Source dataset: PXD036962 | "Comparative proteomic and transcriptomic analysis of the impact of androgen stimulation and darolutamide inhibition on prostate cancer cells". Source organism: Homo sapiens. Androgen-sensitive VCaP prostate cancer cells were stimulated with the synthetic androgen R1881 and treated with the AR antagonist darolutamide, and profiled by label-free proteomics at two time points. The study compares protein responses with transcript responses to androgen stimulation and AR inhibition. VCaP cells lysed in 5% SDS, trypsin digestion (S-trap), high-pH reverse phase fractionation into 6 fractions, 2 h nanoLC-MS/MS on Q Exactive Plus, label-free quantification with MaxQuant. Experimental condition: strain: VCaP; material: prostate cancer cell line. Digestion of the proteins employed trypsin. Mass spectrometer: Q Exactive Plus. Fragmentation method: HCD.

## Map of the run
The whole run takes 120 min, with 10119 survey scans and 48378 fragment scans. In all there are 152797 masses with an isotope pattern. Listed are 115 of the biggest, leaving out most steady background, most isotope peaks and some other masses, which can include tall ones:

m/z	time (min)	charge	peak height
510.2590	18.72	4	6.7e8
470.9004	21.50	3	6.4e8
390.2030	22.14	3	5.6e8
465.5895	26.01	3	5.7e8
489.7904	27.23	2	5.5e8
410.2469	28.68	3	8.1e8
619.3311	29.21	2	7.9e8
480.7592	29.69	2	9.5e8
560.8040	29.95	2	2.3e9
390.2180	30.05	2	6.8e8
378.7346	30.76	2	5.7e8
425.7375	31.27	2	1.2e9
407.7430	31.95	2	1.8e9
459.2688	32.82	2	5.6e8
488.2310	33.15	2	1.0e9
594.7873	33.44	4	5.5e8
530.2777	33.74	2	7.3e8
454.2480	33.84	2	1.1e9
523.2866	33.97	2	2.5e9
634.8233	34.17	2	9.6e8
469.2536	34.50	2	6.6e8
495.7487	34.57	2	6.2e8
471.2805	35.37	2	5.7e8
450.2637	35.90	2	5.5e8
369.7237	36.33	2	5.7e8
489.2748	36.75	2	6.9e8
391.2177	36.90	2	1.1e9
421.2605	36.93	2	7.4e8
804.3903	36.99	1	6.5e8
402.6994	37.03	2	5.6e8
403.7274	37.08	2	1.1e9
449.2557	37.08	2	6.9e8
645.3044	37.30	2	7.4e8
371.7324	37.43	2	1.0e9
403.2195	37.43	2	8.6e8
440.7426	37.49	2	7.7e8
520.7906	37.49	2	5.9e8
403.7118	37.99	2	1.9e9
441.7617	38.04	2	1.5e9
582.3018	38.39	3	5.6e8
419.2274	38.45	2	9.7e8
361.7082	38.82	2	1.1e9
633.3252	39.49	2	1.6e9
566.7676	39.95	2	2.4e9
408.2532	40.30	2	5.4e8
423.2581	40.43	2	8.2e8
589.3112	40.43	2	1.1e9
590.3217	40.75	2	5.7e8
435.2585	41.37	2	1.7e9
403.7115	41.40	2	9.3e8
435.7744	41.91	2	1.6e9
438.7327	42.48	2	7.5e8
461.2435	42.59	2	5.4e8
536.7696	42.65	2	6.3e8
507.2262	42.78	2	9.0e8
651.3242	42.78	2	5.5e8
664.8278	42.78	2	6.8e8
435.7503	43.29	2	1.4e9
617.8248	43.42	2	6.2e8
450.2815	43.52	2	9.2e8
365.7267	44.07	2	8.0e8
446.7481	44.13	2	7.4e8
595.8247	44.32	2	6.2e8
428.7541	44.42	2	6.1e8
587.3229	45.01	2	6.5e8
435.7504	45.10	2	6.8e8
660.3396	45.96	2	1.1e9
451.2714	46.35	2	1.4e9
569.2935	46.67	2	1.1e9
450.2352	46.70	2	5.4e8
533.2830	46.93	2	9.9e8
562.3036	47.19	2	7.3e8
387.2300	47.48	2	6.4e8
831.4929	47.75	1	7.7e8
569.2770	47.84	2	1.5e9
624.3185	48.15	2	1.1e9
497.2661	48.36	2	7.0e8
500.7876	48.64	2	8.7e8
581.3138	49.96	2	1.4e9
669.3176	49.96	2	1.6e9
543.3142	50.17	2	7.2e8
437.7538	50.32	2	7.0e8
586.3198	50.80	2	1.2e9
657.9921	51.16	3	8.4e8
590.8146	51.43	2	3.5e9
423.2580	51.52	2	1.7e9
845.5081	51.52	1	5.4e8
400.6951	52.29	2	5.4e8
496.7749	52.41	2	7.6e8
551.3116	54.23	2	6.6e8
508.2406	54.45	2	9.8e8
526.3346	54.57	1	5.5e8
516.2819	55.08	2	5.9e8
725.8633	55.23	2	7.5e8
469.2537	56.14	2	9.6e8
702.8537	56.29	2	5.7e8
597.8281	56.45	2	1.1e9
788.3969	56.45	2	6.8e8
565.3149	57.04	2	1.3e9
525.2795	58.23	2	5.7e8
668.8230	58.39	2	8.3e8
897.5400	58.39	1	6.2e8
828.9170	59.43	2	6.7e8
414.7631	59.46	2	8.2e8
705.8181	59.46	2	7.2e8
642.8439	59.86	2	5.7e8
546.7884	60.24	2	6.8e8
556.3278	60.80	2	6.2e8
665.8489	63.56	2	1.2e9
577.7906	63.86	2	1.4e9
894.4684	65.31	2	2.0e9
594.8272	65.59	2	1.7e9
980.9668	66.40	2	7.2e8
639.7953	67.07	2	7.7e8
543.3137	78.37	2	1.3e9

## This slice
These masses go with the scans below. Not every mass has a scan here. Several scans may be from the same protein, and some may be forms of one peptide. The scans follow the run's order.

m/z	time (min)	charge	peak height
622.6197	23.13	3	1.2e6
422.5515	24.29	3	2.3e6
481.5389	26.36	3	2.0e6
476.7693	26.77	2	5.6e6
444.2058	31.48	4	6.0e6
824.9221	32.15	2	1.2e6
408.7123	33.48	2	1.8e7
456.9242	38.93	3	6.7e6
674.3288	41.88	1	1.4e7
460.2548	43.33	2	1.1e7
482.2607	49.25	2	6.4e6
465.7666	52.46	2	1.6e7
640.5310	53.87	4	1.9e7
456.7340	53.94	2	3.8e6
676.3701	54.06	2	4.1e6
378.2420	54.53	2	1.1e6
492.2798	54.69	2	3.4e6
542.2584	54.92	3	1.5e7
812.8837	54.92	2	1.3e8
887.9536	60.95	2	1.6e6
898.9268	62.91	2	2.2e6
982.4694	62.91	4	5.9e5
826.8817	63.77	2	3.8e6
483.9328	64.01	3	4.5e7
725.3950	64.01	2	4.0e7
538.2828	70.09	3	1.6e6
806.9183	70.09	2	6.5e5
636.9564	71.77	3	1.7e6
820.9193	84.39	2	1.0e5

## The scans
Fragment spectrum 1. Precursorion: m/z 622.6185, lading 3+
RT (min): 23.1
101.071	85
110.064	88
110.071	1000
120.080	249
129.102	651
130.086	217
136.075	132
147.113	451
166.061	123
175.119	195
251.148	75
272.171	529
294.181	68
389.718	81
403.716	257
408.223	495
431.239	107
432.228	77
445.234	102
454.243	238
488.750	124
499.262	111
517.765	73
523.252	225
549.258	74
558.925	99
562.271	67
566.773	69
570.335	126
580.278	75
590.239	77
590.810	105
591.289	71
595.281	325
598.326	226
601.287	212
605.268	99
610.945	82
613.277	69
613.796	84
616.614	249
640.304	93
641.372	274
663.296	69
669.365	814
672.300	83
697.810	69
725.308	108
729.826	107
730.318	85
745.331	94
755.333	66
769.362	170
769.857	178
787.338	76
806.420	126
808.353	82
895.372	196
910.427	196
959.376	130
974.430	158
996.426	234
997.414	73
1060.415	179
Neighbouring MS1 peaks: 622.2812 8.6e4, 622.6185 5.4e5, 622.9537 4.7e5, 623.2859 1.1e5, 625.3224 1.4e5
Assignment: RAPSSVAHTSM(ox)SDN(deam)GGFK
Confidence: firm
Fragment ions: 110.07 Imm-H, 120.08 Imm-F, 129.10 y1-18, 130.09 y1-17, 147.11 y1, 294.18 y2, 403.72 b8^2, 408.22 y4, 445.23 b9-18^2, 454.24 b9^2, 488.75 b10-18^2, 499.26 b5, 523.25 y5, 562.27 b11-18^2, 570.34 a6, 590.24 y11-18^2, 598.33 b6, 601.29 prec-64^3, 616.61 prec-18^3, 641.37 a7, 663.30 b13-18^2, 669.37 b7, 672.30 b13^2, 725.31 y7, 729.83 b14^2, 806.42 b8, 895.37 y9-64, 959.38 y9, 996.43 y10-64, 1060.42 y10

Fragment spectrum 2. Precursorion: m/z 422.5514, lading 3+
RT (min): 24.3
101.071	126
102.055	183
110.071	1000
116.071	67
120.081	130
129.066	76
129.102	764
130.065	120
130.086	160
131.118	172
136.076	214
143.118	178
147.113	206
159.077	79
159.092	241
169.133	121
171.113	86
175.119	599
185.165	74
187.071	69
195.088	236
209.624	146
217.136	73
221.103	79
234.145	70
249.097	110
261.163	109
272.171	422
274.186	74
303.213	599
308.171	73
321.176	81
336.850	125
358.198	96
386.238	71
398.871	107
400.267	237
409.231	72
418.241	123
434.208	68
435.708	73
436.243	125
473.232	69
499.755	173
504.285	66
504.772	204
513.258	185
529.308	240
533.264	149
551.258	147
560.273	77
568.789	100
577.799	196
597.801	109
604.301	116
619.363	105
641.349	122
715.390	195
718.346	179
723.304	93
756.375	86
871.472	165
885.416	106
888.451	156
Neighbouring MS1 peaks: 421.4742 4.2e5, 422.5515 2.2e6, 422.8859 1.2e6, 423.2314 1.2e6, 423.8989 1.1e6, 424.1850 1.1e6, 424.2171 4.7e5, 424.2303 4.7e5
Assignment: AGEHGVWEKPR
Confidence: firm
Fragment ions: 101.07 a2, 102.06 Imm-E, 110.07 Imm-H, 129.07 b2, 159.09 Imm-W, 175.12 y1, 272.17 y2, 336.85 y8^3, 358.20 y5^2, 398.87 y10^3, 400.27 y3, 436.24 y7^2, 504.77 y8^2, 529.31 y4, 551.26 b6, 597.80 y10^2, 715.39 y5, 871.47 y7

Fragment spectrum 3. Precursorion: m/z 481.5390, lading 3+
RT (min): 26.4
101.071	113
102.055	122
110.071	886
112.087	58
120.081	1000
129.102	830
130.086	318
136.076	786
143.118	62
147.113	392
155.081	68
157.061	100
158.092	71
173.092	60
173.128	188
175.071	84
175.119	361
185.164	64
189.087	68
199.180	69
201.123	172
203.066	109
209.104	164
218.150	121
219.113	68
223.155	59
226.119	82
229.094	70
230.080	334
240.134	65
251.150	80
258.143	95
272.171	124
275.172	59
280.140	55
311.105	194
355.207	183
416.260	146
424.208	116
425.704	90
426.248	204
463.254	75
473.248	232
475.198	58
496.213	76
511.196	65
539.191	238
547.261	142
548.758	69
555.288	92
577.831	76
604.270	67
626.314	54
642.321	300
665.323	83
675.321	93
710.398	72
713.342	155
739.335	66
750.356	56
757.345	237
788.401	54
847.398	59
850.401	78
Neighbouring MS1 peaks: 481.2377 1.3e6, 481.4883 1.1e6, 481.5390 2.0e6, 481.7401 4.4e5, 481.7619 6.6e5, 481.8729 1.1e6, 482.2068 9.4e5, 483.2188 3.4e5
Assignment: YM(ox)NNFDSEAHAK
Confidence: firm
Fragment ions: 102.06 Imm-E, 110.07 Imm-H, 120.08 Imm-F, 129.10 y1-18, 130.09 y1-17, 136.08 Imm-Y, 147.11 y1, 175.07 int(DS-28), 201.12 y2-17, 203.07 int(DS), 209.10 int(AH), 218.15 y2, 229.09 int(NN), 280.14 int(AHA), 311.11 b2, 355.21 y3, 426.25 y4, 511.20 a4, 539.19 b4, 555.29 y5, 642.32 y6, 739.34 y7-18, 757.35 y7

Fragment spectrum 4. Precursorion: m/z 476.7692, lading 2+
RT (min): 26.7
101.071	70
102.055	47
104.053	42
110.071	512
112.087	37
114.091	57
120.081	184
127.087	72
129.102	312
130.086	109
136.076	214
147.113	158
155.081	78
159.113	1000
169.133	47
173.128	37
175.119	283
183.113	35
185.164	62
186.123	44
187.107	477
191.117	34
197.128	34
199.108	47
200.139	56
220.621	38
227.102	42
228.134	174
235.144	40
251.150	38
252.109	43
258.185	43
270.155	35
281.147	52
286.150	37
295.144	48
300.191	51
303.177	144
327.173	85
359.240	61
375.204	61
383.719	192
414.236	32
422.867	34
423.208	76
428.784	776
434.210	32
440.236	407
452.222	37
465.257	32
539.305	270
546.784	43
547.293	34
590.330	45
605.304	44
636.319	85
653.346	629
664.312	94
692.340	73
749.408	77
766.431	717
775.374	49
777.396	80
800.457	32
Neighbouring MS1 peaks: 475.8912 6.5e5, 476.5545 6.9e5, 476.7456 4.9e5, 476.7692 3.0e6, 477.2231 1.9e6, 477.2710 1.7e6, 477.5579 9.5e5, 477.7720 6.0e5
Assignment: SVLNVHQR
Confidence: firm
Fragment ions: 101.07 Imm-Q, 110.07 Imm-H, 112.09 Imm-R-17, 159.11 a2, 175.12 y1, 187.11 b2, 200.14 int(LN-28), 228.13 int(LN), 270.16 y4^2, 286.15 y2-17, 300.19 b3, 303.18 y2, 327.17 y5^2, 375.20 y6-17^2, 383.72 y6^2, 414.24 b4, 423.21 y3-17, 440.24 y3, 539.31 y4, 636.32 y5-17, 653.35 y5, 749.41 y6-17, 766.43 y6

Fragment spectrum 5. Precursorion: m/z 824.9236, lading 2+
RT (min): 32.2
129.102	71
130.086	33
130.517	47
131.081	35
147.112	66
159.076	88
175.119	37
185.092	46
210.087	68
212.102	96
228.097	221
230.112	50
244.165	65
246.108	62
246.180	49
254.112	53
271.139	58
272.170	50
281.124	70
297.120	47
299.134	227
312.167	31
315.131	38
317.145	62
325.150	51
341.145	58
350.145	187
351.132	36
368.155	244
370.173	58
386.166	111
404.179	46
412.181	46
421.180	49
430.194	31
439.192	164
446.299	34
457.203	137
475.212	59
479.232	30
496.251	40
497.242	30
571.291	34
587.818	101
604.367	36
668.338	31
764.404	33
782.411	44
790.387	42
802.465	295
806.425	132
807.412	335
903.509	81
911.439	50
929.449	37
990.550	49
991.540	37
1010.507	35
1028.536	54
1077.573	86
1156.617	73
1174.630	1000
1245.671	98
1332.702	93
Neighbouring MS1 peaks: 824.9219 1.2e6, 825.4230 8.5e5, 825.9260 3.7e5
Assignment: ASSASAPSSTPTGTTVVK
Confidence: firm
Fragment ions: 129.10 y1-18, 130.09 y1-17, 131.08 a2, 147.11 y1, 159.08 b2, 185.09 int(PS), 212.10 int(ASA-18), 228.10 b3-18, 230.11 int(ASA), 246.11 b3, 246.18 y2, 299.13 b4-18, 317.15 b4, 386.17 b5-18, 404.18 b5, 446.30 y4, 457.20 b6-18, 475.21 b6, 587.82 y12^2, 604.37 y6, 802.47 y8, 903.51 y9, 990.55 y10, 1077.57 y11, 1156.62 y12-18, 1174.63 y12, 1245.67 y13, 1332.70 y14

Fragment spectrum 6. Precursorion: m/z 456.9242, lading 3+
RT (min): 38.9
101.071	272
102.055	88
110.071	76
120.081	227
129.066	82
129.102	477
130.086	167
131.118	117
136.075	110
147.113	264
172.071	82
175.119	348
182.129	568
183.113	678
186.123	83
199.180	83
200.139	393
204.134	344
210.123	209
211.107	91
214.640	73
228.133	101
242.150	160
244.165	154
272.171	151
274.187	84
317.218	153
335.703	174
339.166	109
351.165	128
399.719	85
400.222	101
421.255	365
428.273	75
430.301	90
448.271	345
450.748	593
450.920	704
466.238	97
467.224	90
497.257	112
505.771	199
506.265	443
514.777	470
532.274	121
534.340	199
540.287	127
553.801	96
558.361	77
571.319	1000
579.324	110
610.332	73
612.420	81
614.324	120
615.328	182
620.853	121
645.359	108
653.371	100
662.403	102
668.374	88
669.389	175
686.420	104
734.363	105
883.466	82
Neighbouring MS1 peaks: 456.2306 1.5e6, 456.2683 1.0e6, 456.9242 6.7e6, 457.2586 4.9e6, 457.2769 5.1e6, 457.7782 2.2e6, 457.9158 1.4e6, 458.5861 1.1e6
Assignment: QVLQTELERPR
Confidence: firm
Fragment ions: 101.07 a1, 102.06 Imm-E, 175.12 y1, 200.14 a2, 210.12 b2-18, 211.11 b2-17, 214.64 y3^2, 228.13 b2, 242.15 int(LQ), 272.17 y2, 335.70 y5^2, 400.22 y6^2, 428.27 y3, 450.75 y7^2, 450.92 prec-18^3, 505.77 y8-18^2, 506.27 y8-17^2, 514.78 y8^2, 540.29 y4-17, 571.32 y9^2, 620.85 y10^2, 653.37 y5-17, 883.47 y7-17

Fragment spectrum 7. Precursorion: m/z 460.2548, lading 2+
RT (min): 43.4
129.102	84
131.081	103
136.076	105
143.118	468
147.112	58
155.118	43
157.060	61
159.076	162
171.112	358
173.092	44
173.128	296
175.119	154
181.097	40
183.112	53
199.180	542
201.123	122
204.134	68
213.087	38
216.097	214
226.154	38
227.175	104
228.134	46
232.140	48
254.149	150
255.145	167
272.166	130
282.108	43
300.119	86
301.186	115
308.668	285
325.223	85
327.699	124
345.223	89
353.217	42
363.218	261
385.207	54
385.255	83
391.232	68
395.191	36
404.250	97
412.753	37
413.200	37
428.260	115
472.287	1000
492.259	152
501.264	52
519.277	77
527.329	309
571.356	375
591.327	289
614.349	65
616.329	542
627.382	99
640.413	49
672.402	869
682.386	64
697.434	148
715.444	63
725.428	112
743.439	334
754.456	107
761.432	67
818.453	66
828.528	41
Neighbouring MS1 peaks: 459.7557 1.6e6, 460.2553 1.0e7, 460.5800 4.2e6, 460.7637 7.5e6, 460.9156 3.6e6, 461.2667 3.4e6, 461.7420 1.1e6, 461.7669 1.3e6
Assignment: TGGIVM(ox)LGR
Confidence: good
Fragment ions: 131.08 a2, 159.08 b2, 175.12 y1, 216.10 b3, 232.14 y2, 345.22 y3, 428.26 y4-64, 492.26 y4, 527.33 y5-64, 591.33 y5, 640.41 y6-64, 697.43 y7-64, 754.46 y8-64, 761.43 y7, 818.45 y8

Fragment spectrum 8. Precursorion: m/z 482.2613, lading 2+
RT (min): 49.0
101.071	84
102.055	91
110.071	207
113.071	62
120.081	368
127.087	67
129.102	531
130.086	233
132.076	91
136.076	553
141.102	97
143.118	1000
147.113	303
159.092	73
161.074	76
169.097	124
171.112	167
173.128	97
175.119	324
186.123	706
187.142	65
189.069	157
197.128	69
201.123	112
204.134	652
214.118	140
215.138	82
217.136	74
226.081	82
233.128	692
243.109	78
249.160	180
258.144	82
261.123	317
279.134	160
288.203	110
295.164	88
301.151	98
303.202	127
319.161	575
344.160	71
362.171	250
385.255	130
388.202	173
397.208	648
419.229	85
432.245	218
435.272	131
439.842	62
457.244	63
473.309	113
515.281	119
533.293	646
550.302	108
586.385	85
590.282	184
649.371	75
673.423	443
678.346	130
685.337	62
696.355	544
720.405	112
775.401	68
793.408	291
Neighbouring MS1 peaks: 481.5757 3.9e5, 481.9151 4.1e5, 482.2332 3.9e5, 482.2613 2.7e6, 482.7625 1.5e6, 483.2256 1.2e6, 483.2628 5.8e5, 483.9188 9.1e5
Assignment: GIPYTLN(deam)GK
Confidence: firm
Fragment ions: 129.10 y1-18, 130.09 y1-17, 136.08 Imm-Y, 143.12 a2, 147.11 y1, 171.11 b2, 186.12 y2-18, 187.14 int(TL-28), 197.13 int(TL-18), 204.13 y2, 215.14 int(TL), 233.13 int(PY-28), 258.14 y5-18^2, 261.12 int(PY), 301.15 y3-18, 319.16 y3, 344.16 int(PYT-18), 362.17 int(PYT), 388.20 y7-18^2, 397.21 y7^2, 432.25 y4, 515.28 y5-18, 533.29 y5, 590.28 int(PYTLN(deam)), 678.35 y6-18, 696.36 y6, 775.40 y7-18, 793.41 y7

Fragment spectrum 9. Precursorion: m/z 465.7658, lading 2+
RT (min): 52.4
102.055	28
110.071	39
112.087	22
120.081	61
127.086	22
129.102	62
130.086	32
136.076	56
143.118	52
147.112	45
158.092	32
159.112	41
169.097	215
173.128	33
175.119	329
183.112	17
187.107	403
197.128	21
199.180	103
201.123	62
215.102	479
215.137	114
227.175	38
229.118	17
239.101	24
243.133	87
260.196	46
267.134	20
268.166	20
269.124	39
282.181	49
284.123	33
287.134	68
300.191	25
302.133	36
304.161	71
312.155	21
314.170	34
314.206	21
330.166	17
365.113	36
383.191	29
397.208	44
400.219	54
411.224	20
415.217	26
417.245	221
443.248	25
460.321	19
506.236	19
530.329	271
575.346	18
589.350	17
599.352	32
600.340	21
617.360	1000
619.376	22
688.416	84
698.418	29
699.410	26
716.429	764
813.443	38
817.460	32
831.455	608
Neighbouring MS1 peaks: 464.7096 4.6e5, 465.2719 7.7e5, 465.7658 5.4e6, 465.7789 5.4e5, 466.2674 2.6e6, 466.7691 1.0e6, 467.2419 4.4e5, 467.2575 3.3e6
Assignment: VDVSLIER
Confidence: firm
Fragment ions: 102.06 Imm-E, 112.09 Imm-R-17, 158.09 y1-17, 173.13 int(SL-28), 175.12 y1, 183.11 int(SL-18), 187.11 a2, 199.18 int(LI-28), 201.12 int(SL), 215.10 b2, 215.14 int(IE-28), 227.18 int(LI), 243.13 int(IE), 282.18 int(VSL-18), 284.12 int(DVS-18), 287.13 y2-17, 300.19 int(VSL), 302.13 int(DVS), 304.16 y2, 314.17 b3, 314.21 int(SLI), 383.19 b4-18, 400.22 y3-17, 415.22 int(DVSL), 417.25 y3, 443.25 int(SLIE), 530.33 y4, 599.35 y5-18, 600.34 y5-17, 617.36 y5, 698.42 y6-18, 716.43 y6, 813.44 y7-18, 831.46 y7

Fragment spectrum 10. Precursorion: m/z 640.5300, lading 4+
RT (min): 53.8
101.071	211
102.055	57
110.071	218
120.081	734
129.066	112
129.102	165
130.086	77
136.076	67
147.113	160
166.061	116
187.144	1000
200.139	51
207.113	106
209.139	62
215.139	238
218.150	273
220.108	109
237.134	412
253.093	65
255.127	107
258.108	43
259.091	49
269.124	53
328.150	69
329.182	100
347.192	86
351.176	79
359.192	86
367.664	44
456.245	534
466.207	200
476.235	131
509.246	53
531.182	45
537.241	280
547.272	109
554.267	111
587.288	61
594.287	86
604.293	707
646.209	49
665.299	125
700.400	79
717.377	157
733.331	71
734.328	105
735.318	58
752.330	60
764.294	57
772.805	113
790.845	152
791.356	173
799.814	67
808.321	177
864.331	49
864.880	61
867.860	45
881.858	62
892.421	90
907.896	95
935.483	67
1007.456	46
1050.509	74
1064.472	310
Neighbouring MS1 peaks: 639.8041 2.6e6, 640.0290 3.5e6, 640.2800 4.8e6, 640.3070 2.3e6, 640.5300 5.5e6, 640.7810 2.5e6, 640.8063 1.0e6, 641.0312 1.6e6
Assignment: no peptide assigned

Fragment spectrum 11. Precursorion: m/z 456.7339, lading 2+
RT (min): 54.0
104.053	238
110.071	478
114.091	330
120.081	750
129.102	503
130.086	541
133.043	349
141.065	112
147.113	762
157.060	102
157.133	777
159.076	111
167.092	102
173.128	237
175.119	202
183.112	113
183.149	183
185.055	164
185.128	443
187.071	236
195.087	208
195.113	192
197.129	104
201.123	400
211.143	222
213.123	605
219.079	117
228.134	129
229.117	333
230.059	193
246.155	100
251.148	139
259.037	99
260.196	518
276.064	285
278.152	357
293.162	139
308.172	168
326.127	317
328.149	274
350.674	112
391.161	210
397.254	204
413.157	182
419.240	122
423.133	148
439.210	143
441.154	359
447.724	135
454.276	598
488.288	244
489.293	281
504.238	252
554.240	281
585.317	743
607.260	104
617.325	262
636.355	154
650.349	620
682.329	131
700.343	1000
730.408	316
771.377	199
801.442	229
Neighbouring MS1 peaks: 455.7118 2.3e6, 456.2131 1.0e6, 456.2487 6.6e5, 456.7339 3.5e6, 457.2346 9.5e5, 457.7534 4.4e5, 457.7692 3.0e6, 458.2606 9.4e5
Assignment: (fo)-IADMGHLK
Confidence: good
Fragment ions: 104.05 Imm-M, 110.07 Imm-H, 114.09 a1, 129.10 y1-18, 130.09 y1-17, 147.11 y1, 159.08 int(AD-28), 167.09 int(GH-28), 185.13 a2, 187.07 int(AD), 195.09 int(GH), 195.11 b2-18, 213.12 b2, 251.15 int(HL), 260.20 y2, 293.16 y5^2, 308.17 int(GHL), 326.13 int(MGH), 328.15 b3, 350.67 y6^2, 397.25 y3, 439.21 int(MGHL), 441.15 int(DMGH), 447.72 prec-18^2, 454.28 y4, 585.32 y5, 682.33 y6-18, 700.34 y6, 771.38 y7

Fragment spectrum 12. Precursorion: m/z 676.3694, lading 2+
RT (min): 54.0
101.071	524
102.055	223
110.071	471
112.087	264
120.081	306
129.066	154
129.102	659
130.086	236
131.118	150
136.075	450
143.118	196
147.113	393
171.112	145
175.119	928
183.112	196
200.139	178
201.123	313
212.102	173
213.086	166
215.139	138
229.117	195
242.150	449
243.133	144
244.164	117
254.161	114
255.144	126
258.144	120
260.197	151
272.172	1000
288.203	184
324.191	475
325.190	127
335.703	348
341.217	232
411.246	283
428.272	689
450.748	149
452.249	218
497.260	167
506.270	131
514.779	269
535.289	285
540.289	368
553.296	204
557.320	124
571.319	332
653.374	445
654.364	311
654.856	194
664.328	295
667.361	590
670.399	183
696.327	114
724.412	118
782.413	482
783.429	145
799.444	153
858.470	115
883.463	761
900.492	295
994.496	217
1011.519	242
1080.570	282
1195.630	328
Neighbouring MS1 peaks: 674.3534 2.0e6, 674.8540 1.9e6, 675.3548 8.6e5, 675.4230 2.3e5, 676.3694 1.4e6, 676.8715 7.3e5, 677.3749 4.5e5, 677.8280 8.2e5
Against scan 6, the neutral mass is about 17.03 Da lighter. Recurring here: that scan's y1, y2, y3, y5^2, y7^2, y8^2 and y9^2.
Assignment: (pyro)-QVLQTELERPR
Confidence: firm
Fragment ions: 101.07 Imm-Q, 102.06 Imm-E, 112.09 Imm-R-17, 175.12 y1, 183.11 a2, 215.14 int(EL-28), 242.15 int(LQ), 243.13 int(EL), 254.16 y2-18, 255.14 y2-17, 272.17 y2, 324.19 b3, 335.70 y5^2, 341.22 int(VLQ), 411.25 y3-17, 428.27 y3, 450.75 y7^2, 452.25 b4, 506.27 y8-17^2, 514.78 y8^2, 535.29 b5-18, 540.29 y4-17, 553.30 b5, 557.32 y4, 571.32 y9^2, 653.37 y5-17, 664.33 b6-18, 667.36 prec-18^2, 670.40 y5, 782.41 y6-17, 799.44 y6, 883.46 y7-17, 900.49 y7, 1011.52 y8-17, 1080.57 b9

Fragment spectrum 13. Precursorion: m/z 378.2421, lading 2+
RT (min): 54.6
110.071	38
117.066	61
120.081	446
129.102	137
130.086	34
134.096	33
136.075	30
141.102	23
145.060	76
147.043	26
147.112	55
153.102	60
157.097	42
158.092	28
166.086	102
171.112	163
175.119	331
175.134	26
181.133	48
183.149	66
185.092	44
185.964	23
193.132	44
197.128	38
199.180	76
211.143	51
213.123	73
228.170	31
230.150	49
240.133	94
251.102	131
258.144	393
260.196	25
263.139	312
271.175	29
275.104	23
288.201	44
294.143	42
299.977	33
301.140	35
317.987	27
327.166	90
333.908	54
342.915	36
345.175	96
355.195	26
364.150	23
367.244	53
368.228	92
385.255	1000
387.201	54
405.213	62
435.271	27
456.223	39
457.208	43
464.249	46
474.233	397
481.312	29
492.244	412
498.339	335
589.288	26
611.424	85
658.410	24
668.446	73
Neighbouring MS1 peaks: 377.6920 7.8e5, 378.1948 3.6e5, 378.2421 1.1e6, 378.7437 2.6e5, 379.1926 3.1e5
Assignment: SGLIPIR
Confidence: firm
Fragment ions: 117.07 a2, 145.06 b2, 158.09 y1-17, 171.11 int(GL), 175.12 y1, 183.15 int(IP-28), 211.14 int(IP), 230.15 a3, 240.13 b3-18, 258.14 b3, 271.18 y2-17, 288.20 y2, 367.24 y3-18, 368.23 y3-17, 385.26 y3, 481.31 y4-17, 498.34 y4, 611.42 y5, 668.45 y6

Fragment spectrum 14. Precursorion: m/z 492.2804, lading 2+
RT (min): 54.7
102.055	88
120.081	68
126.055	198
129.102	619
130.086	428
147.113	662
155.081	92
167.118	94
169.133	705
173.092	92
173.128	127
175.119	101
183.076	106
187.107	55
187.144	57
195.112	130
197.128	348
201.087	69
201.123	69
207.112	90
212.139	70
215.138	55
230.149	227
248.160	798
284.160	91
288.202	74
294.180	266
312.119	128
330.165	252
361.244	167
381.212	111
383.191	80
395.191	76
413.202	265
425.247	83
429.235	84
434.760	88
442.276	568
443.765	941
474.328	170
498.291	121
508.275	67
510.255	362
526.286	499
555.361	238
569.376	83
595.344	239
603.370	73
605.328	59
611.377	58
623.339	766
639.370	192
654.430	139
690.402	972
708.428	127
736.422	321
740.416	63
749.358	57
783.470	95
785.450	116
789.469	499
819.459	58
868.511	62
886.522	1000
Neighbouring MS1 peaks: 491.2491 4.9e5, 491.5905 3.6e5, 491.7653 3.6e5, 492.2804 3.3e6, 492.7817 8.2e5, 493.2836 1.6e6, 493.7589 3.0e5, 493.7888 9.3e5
Assignment: EAEVLPGLR
Confidence: good
Fragment ions: 102.06 a1, 173.09 a2, 175.12 y1, 183.08 b2-18, 201.09 b2, 288.20 y2, 312.12 b3-18, 425.25 y4-17, 442.28 y4, 555.36 y5, 654.43 y6, 783.47 y7

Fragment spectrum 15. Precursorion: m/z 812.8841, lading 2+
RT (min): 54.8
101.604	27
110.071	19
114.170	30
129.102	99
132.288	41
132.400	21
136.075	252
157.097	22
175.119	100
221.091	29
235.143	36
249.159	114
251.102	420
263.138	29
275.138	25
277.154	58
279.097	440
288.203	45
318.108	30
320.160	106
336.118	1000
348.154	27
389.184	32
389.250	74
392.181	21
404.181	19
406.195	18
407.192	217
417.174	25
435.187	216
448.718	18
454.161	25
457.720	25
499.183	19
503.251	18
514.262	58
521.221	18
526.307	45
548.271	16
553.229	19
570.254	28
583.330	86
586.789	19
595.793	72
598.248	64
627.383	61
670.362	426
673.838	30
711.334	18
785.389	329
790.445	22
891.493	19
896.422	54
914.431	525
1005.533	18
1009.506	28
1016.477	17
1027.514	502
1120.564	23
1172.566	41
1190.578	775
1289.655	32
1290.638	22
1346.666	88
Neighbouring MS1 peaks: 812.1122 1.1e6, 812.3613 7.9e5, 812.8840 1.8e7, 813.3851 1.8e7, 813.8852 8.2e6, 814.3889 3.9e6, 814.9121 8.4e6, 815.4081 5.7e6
Assignment: DYGVYLEDSGHTLR
Confidence: firm
Fragment ions: 110.07 Imm-H, 129.10 int(GV-28), 136.08 Imm-Y, 157.10 int(GV), 175.12 y1, 221.09 int(YG), 235.14 int(VY-28), 249.16 int(YL-28), 251.10 a2, 263.14 int(VY), 277.15 int(YL), 279.10 b2, 288.20 y2, 318.11 b3-18, 320.16 int(YGV), 336.12 b3, 389.25 y3, 406.20 int(YLE), 407.19 a4, 417.17 b4-18, 435.19 b4, 448.72 y8-18^2, 457.72 y8^2, 514.26 y9^2, 521.22 int(YLED), 526.31 y4, 570.25 a5, 583.33 y5, 586.79 y10-18^2, 595.79 y10^2, 598.25 b5, 670.36 y6, 673.84 y12^2, 711.33 b6, 785.39 y7, 896.42 y8-18, 914.43 y8, 1009.51 y9-18, 1027.51 y9, 1172.57 y10-18, 1190.58 y10, 1289.66 y11, 1346.67 y12
Likely co-fragmented peptide: TEM(ox)QDNTYPEILR, 2+, precursor 813.38. Ions: 627.38 y5, 790.45 y6, 891.49 y7, 1005.53 y8, 1120.56 y9

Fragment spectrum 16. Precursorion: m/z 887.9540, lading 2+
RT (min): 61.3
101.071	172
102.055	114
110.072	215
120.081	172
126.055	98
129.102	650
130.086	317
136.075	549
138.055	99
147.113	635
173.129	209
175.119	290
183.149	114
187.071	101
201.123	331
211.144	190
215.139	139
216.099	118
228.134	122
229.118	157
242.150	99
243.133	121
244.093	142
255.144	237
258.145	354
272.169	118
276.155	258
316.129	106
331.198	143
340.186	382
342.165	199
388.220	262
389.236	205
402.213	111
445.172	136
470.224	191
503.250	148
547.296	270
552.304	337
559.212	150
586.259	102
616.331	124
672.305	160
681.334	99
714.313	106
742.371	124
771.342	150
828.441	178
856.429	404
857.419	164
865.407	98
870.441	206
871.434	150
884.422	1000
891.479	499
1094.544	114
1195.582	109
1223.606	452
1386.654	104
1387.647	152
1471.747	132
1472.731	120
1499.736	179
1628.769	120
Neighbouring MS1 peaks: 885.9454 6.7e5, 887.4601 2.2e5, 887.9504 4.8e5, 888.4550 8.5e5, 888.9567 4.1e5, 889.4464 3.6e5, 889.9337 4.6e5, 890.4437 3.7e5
Assignment: GRNEEQGIPLEYLEK
Confidence: firm
Fragment ions: 101.07 Imm-Q, 102.06 Imm-E, 129.10 y1-18, 130.09 y1-17, 136.08 Imm-Y, 147.11 y1, 183.15 int(IP-28), 211.14 int(IP), 215.14 int(LE-28), 216.10 int(NE-28), 243.13 int(LE), 244.09 int(NE), 258.15 y2-18, 276.16 y2, 340.19 int(PLE), 389.24 y3, 503.25 int(PLEY), 552.30 y4, 586.26 b5, 616.33 int(PLEYL), 681.33 y5, 714.31 b6, 771.34 b7, 856.43 a8, 884.42 b8, 891.48 y7, 1094.54 b10, 1223.61 b11, 1386.65 b12, 1387.65 b12 iso1, 1471.75 a13, 1499.74 b13, 1628.77 b14

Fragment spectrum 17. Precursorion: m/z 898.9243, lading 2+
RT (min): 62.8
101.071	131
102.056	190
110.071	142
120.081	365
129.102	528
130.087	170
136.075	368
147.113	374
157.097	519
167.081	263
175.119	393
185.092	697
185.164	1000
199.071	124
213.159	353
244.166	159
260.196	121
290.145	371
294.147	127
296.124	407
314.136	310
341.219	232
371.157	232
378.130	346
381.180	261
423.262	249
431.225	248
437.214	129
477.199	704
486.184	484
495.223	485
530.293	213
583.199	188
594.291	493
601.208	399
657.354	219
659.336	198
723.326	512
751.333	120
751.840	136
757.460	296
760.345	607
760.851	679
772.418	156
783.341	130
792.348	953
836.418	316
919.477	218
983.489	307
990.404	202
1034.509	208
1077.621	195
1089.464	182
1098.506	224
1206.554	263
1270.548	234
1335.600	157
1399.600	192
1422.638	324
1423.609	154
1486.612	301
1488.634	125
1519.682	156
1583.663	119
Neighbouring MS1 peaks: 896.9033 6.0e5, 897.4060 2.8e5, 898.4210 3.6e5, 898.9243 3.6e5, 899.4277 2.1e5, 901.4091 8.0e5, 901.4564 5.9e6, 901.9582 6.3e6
Assignment: VLPSEGDDFLEVNSM(ox)K as its M+1 isotope
Confidence: firm
Fragment ions: 102.06 Imm-E, 120.08 Imm-F, 129.10 y1-18, 130.09 y1-17, 147.11 y1, 185.16 a2, 213.16 b2, 294.15 y2, 296.12 int(PSE-18), 314.14 int(PSE), 371.16 int(PSEG), 378.13 int(DDF), 381.18 y3, 431.23 y4-64, 486.18 int(PSEGD), 495.22 y4, 530.29 y5-64, 594.29 y5, 601.21 int(PSEGDD), 659.34 y6-64, 723.33 y6, 760.35 y14-64^2, 760.85 y14-64^2 iso1, 772.42 y7-64, 783.34 y14-18^2, 792.35 y14^2, 836.42 y7, 983.49 y8, 1034.51 y9-64, 1098.51 y9, 1206.55 y11-64, 1270.55 y11, 1335.60 y12-64, 1399.60 y12, 1422.64 y13-64, 1519.68 y14-64

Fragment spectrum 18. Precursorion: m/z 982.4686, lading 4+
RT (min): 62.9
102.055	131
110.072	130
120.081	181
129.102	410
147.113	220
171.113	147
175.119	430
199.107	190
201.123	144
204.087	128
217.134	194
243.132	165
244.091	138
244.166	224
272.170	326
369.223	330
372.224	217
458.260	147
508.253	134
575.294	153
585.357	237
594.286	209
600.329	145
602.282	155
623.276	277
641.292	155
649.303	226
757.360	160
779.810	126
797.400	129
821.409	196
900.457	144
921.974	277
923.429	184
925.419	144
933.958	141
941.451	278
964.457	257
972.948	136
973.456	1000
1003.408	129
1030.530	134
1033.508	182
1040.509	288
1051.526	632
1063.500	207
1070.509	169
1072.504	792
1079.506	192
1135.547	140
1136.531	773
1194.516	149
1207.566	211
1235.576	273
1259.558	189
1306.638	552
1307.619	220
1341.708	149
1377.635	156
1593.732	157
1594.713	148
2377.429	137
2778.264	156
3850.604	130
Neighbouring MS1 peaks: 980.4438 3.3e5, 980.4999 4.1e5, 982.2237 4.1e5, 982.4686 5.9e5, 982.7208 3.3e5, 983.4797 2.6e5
Assignment: KLESPPPSTNPFLEDEPTPEM(ox)EELATEKGDLDQPK as its M+2 isotope
Confidence: tentative
Alternative assignments: KLESPPPSTN(deam)PFLEDEPTPEM(ox)EELATEKGDLDQPK as its M+1 isotope, speculative
Deamidation and a 13C precursor both add about 1 Da.
Fragment ions for the first candidate: 102.06 Imm-E, 120.08 Imm-F, 129.10 y1-18, 147.11 y1, 244.17 y2, 372.22 y3, 458.26 b4, 594.29 int(PPPSTN), 600.33 y5, 602.28 int(PFLED), 649.30 y17^3, 941.45 y17-64^2, 964.46 y17-18^2, 973.46 y17^2, 1040.51 y19-64^2, 1063.50 y19-18^2, 1072.50 y19^2, 2778.26 b25-17

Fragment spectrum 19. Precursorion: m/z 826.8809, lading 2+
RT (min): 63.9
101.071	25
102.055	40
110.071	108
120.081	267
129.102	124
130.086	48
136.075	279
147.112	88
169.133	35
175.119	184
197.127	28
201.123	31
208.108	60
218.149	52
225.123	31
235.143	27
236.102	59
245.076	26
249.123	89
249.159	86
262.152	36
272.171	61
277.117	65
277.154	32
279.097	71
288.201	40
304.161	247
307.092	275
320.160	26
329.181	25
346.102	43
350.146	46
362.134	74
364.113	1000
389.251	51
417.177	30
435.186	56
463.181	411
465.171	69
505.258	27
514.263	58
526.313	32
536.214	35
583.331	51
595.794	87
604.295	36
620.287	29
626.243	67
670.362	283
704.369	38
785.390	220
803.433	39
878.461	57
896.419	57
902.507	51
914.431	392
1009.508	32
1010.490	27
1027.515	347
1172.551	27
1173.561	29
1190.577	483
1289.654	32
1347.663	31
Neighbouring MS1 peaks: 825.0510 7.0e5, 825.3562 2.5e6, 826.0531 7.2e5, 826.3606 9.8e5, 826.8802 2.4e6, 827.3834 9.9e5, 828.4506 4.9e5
Compared with scan 15, the neutral mass is about 27.99 Da heavier. Recurring here: scan 15's y6, y7, y8, y9, y9^2, y10, y10^2 and y11. Shifted by that mass: scan 15's b2 to 307.09, b3 to 364.11, b4 to 463.18, b5 to 626.24.
Assignment: (fo)-DYGVYLEDSGHTLR
Confidence: good
Fragment ions: 102.06 Imm-E, 110.07 Imm-H, 136.08 Imm-Y, 175.12 y1, 245.08 int(ED), 249.16 int(YL-28), 277.15 int(YL), 279.10 a2, 288.20 y2, 307.09 b2, 320.16 int(YGV), 346.10 b3-18, 364.11 b3, 389.25 y3, 435.19 a4, 463.18 b4, 505.26 y9-18^2, 514.26 y9^2, 526.31 y4, 583.33 y5, 595.79 y10^2, 626.24 b5, 670.36 y6, 785.39 y7, 896.42 y8-18, 914.43 y8, 1009.51 y9-18, 1010.49 y9-17, 1027.52 y9, 1173.56 y10-17, 1190.58 y10, 1289.65 y11

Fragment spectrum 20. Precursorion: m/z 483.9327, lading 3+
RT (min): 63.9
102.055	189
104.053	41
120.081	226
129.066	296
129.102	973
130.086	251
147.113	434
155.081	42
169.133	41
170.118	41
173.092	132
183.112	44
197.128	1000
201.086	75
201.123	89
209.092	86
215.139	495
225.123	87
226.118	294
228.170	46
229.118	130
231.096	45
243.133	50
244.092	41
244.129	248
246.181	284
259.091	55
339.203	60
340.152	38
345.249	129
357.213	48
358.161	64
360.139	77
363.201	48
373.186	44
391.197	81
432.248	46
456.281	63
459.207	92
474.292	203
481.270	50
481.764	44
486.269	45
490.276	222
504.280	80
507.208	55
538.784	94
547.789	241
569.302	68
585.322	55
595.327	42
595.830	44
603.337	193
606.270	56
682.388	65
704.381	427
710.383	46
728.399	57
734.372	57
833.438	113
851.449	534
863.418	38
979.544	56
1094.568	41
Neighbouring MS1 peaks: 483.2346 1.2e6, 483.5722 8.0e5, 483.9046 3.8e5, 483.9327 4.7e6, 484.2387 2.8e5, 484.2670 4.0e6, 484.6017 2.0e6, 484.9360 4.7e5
Assignment: EILDKFTEEVVK
Confidence: firm
Fragment ions: 102.06 a1, 120.08 Imm-F, 129.10 y1-18, 130.09 y1-17, 147.11 y1, 201.12 int(LD-28), 215.14 a2, 225.12 b2-18, 228.17 y2-18, 229.12 int(LD), 231.10 int(TE), 243.13 b2, 244.13 int(DK), 246.18 y2, 259.09 int(EE), 340.15 int(EEV-18), 345.25 y3, 357.21 int(LDK), 358.16 int(EEV), 360.14 int(TEE), 391.20 int(DKF), 456.28 y4-18, 459.21 int(TEEV), 474.29 y4, 481.27 y8-18^2, 481.76 y8-17^2, 490.28 y8^2, 504.28 int(LDKF), 507.21 int(FTEE), 538.78 y9-18^2, 547.79 y9^2, 585.32 y5-18, 595.33 y10-18^2, 595.83 y10-18^2 iso1, 603.34 y5, 704.38 y6, 728.40 b6-18, 833.44 y7-18, 851.45 y7, 979.54 y8, 1094.57 y9

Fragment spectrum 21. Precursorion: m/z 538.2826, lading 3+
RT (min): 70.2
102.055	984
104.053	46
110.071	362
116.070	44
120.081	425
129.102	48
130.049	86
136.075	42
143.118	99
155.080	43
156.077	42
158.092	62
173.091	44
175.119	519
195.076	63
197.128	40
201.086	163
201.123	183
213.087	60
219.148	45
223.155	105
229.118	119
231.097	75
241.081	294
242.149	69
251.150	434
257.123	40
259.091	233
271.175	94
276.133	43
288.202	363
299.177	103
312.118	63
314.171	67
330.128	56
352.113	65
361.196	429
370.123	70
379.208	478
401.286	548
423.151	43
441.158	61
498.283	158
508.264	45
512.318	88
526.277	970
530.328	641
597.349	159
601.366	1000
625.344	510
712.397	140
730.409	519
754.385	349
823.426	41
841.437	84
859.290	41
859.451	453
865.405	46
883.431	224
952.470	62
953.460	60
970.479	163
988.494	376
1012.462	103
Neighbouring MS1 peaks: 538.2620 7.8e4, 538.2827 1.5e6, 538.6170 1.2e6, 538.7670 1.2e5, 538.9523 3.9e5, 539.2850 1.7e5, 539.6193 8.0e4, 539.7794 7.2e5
Assignment: HLQFVEEEAELLR
Confidence: firm
Fragment ions: 102.06 Imm-E, 110.07 Imm-H, 120.08 Imm-F, 158.09 y1-17, 173.09 int(EA-28), 175.12 y1, 201.09 int(EA), 201.12 int(VE-28), 223.16 a2, 229.12 int(VE), 231.10 int(EE-28), 241.08 int(EE-18), 242.15 int(LQ), 251.15 b2, 259.09 int(EE), 271.18 y2-17, 276.13 int(QF), 288.20 y2, 312.12 int(EEA-18), 314.17 int(AEL), 330.13 int(EEA), 361.20 b3-18, 379.21 b3, 401.29 y3, 498.28 a4, 508.26 b4-18, 512.32 y4-18, 526.28 b4, 530.33 y4, 597.35 a5, 601.37 y5, 625.34 b5, 712.40 y6-18, 730.41 y6, 754.39 b6, 841.44 y7-18, 859.45 y7, 883.43 b7, 970.48 y8-18, 988.49 y8, 1012.46 b8

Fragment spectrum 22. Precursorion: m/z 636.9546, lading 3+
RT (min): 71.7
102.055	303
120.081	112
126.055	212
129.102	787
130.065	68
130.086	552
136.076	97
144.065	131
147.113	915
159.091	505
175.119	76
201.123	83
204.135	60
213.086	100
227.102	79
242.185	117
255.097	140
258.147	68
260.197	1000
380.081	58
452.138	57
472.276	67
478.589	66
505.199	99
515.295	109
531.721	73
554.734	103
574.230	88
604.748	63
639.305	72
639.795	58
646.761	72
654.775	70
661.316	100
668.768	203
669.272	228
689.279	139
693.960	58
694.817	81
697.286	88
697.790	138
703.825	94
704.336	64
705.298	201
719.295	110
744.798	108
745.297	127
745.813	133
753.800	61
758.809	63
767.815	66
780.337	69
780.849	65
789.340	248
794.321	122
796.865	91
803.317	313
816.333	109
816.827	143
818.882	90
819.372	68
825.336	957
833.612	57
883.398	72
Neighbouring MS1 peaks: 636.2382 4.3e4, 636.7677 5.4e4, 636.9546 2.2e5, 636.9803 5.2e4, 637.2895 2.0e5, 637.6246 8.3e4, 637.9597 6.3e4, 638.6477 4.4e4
Assignment: TQC(cam)PTC(cam)C(cam)VTVTEPDLK
Confidence: tentative
Fragment ions: 102.06 Imm-E, 129.10 y1-18, 130.09 y1-17, 147.11 y1, 213.09 b2-17, 242.19 y2-18, 260.20 y2, 472.28 y4, 661.32 y11^2

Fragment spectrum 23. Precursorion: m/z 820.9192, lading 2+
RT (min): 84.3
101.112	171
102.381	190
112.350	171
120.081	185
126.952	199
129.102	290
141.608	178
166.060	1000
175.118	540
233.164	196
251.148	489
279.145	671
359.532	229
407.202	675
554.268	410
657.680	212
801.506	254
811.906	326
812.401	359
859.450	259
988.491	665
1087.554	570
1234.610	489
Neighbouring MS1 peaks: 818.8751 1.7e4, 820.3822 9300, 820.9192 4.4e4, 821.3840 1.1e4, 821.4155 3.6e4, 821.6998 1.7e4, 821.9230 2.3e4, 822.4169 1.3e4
Relative to scan 21, the neutral mass is about 28.00 Da heavier. Recurring here: scan 21's y1, y7 and y8. Shifted by that mass: that scan's b2 to 279.15, b3 to 407.20, b4 to 554.27.
Assignment: (fo)-HLQFVEEEAELLR
Confidence: good
Fragment ions: 120.08 Imm-F, 166.06 b1, 175.12 y1, 251.15 a2, 279.15 b2, 407.20 b3, 554.27 b4, 811.91 prec-18^2, 812.40 prec-17^2, 859.45 y7, 988.49 y8, 1087.55 y9, 1234.61 y10

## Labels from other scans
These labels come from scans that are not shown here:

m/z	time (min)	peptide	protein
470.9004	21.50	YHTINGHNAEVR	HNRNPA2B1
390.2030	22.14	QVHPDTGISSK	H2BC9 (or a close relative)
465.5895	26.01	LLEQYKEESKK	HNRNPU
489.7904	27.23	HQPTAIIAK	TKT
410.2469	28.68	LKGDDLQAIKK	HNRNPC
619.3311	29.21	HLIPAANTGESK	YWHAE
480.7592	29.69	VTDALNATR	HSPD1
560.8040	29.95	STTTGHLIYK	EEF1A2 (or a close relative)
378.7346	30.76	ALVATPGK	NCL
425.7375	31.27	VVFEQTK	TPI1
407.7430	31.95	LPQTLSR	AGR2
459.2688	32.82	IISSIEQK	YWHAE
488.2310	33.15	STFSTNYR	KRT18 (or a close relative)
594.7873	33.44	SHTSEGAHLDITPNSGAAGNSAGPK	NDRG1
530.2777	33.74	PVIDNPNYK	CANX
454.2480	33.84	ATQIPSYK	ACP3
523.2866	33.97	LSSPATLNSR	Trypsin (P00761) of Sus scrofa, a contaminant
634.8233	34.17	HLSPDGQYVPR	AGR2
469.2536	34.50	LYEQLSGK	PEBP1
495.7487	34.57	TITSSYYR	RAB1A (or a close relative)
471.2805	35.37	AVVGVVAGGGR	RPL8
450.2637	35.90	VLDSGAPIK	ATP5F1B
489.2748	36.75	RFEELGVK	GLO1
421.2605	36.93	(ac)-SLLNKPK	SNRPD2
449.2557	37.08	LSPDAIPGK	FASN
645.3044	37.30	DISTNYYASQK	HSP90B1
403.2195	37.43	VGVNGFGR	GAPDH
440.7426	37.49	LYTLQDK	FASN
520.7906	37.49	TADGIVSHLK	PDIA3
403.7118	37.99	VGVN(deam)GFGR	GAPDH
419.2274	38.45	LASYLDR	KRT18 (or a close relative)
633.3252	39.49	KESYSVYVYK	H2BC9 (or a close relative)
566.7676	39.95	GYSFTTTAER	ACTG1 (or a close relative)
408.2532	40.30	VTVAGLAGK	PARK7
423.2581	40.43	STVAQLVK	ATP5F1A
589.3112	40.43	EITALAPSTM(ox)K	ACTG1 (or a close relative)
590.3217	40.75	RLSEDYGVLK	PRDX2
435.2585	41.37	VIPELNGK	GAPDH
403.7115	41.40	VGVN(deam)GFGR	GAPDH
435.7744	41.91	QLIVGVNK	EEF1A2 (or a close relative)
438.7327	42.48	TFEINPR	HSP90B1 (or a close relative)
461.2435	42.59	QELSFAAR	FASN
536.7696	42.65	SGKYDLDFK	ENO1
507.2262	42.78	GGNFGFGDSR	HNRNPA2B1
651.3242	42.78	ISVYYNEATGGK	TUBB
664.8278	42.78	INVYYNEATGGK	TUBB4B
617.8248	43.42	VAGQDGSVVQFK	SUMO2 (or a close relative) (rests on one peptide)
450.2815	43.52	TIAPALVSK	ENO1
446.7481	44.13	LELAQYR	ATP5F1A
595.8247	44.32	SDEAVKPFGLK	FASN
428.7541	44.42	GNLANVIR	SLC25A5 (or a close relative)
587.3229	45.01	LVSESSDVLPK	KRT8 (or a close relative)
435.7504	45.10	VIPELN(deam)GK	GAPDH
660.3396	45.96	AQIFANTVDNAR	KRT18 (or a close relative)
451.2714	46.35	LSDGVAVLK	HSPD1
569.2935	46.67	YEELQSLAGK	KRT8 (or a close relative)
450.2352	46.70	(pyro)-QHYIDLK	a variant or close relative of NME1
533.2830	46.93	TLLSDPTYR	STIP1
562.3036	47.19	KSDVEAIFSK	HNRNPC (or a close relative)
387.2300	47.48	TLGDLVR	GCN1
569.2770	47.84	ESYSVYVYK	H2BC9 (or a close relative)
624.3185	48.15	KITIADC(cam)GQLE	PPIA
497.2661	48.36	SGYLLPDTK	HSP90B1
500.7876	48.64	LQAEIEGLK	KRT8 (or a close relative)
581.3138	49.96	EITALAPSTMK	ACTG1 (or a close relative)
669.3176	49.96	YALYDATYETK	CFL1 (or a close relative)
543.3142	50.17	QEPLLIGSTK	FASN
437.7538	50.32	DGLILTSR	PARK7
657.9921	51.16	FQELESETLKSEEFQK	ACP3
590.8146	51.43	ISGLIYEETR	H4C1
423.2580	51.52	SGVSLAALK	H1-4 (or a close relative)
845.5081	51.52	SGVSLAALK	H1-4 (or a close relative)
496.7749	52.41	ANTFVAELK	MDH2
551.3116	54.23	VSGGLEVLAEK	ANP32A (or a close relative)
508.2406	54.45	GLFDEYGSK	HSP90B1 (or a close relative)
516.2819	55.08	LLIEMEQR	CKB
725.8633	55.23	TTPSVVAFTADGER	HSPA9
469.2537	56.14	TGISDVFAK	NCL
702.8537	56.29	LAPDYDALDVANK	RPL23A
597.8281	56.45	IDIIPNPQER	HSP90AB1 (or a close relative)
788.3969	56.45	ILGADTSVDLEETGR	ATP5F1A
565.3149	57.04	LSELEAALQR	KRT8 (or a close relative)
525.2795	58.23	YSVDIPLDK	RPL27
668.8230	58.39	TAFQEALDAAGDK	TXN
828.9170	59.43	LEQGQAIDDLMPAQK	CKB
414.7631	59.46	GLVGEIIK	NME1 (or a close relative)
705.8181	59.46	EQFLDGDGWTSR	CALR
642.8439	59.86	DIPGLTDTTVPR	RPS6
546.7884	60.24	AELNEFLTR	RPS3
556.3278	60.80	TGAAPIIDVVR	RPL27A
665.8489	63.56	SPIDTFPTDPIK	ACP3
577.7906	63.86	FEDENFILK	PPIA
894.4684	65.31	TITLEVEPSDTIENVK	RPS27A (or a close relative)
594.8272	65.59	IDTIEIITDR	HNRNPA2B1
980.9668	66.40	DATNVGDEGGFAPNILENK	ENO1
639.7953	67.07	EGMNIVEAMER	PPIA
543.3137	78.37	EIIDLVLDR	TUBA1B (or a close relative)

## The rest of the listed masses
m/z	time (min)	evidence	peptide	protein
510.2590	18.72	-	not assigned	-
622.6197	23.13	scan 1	RAPSSVAHTSM(ox)SDN(deam)GGFK	TSSC4
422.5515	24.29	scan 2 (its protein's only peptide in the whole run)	AGEHGVWEKPR	MARVELD3 (rests on one peptide)
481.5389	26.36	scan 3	YM(ox)NNFDSEAHAK	INTS10
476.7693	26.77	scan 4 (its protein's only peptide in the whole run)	SVLNVHQR	ZNF614 (or a close relative) (rests on one peptide)
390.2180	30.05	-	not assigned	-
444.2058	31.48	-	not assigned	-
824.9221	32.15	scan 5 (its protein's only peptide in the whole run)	ASSASAPSSTPTGTTVVK	NFRKB (rests on one peptide)
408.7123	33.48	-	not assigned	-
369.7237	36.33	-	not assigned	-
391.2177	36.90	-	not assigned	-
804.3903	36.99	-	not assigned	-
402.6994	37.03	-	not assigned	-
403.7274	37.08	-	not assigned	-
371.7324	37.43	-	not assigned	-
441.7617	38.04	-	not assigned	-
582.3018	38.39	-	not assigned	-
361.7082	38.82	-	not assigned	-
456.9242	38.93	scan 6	QVLQTELERPR	MTCL2
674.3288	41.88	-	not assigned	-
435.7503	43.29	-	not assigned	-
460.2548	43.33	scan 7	TGGIVM(ox)LGR	AACS
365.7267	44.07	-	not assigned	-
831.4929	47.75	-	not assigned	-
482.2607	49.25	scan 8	GIPYTLN(deam)GK	AACS
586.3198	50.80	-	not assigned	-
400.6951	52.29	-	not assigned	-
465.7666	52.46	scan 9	VDVSLIER	VPS53
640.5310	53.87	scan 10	not assigned	-
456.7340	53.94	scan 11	(fo)-IADMGHLK	PCNA
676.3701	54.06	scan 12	(pyro)-QVLQTELERPR	MTCL2
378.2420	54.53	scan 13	SGLIPIR	SRBD1
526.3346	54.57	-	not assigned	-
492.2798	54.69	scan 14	EAEVLPGLR	MTCL2
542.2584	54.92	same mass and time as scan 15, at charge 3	DYGVYLEDSGHTLR	PRDX4
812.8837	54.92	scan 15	DYGVYLEDSGHTLR	PRDX4
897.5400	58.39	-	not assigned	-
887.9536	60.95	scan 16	GRNEEQGIPLEYLEK	DCK
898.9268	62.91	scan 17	VLPSEGDDFLEVNSM(ox)K as its M+1 isotope	MTCL2
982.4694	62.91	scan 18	KLESPPPSTNPFLEDEPTPEM(ox)EELATEKGDLDQPK as its M+2 isotope (uncertain)	VPS53, if the peptide is right
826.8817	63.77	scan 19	(fo)-DYGVYLEDSGHTLR	PRDX4
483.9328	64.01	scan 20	EILDKFTEEVVK	ALDH9A1
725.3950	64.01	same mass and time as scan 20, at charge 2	EILDKFTEEVVK	ALDH9A1
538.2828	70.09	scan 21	HLQFVEEEAELLR	MTCL2 (or a close relative)
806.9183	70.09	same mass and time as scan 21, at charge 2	HLQFVEEEAELLR	MTCL2 (or a close relative)
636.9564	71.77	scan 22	TQC(cam)PTC(cam)C(cam)VTVTEPDLK (uncertain)	RAD18, if the peptide is right
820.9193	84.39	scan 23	(fo)-HLQFVEEEAELLR	MTCL2 (or a close relative)

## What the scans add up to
- Scans 6, 12, 14, 17, 21 and 23: 4 peptides of Microtubule cross-linking factor 2 (MTCL2, O94964). These scans cover residues 346-356, 515-527, 649-657 and 928-943 of its 1661 residues. 1 of the peptides could also come from a close relative.
- Scans 7 and 8: 2 peptides of Acetoacetyl-CoA synthetase (AACS, Q86V21). These scans cover residues 531-539 and 625-633 of its 672 residues.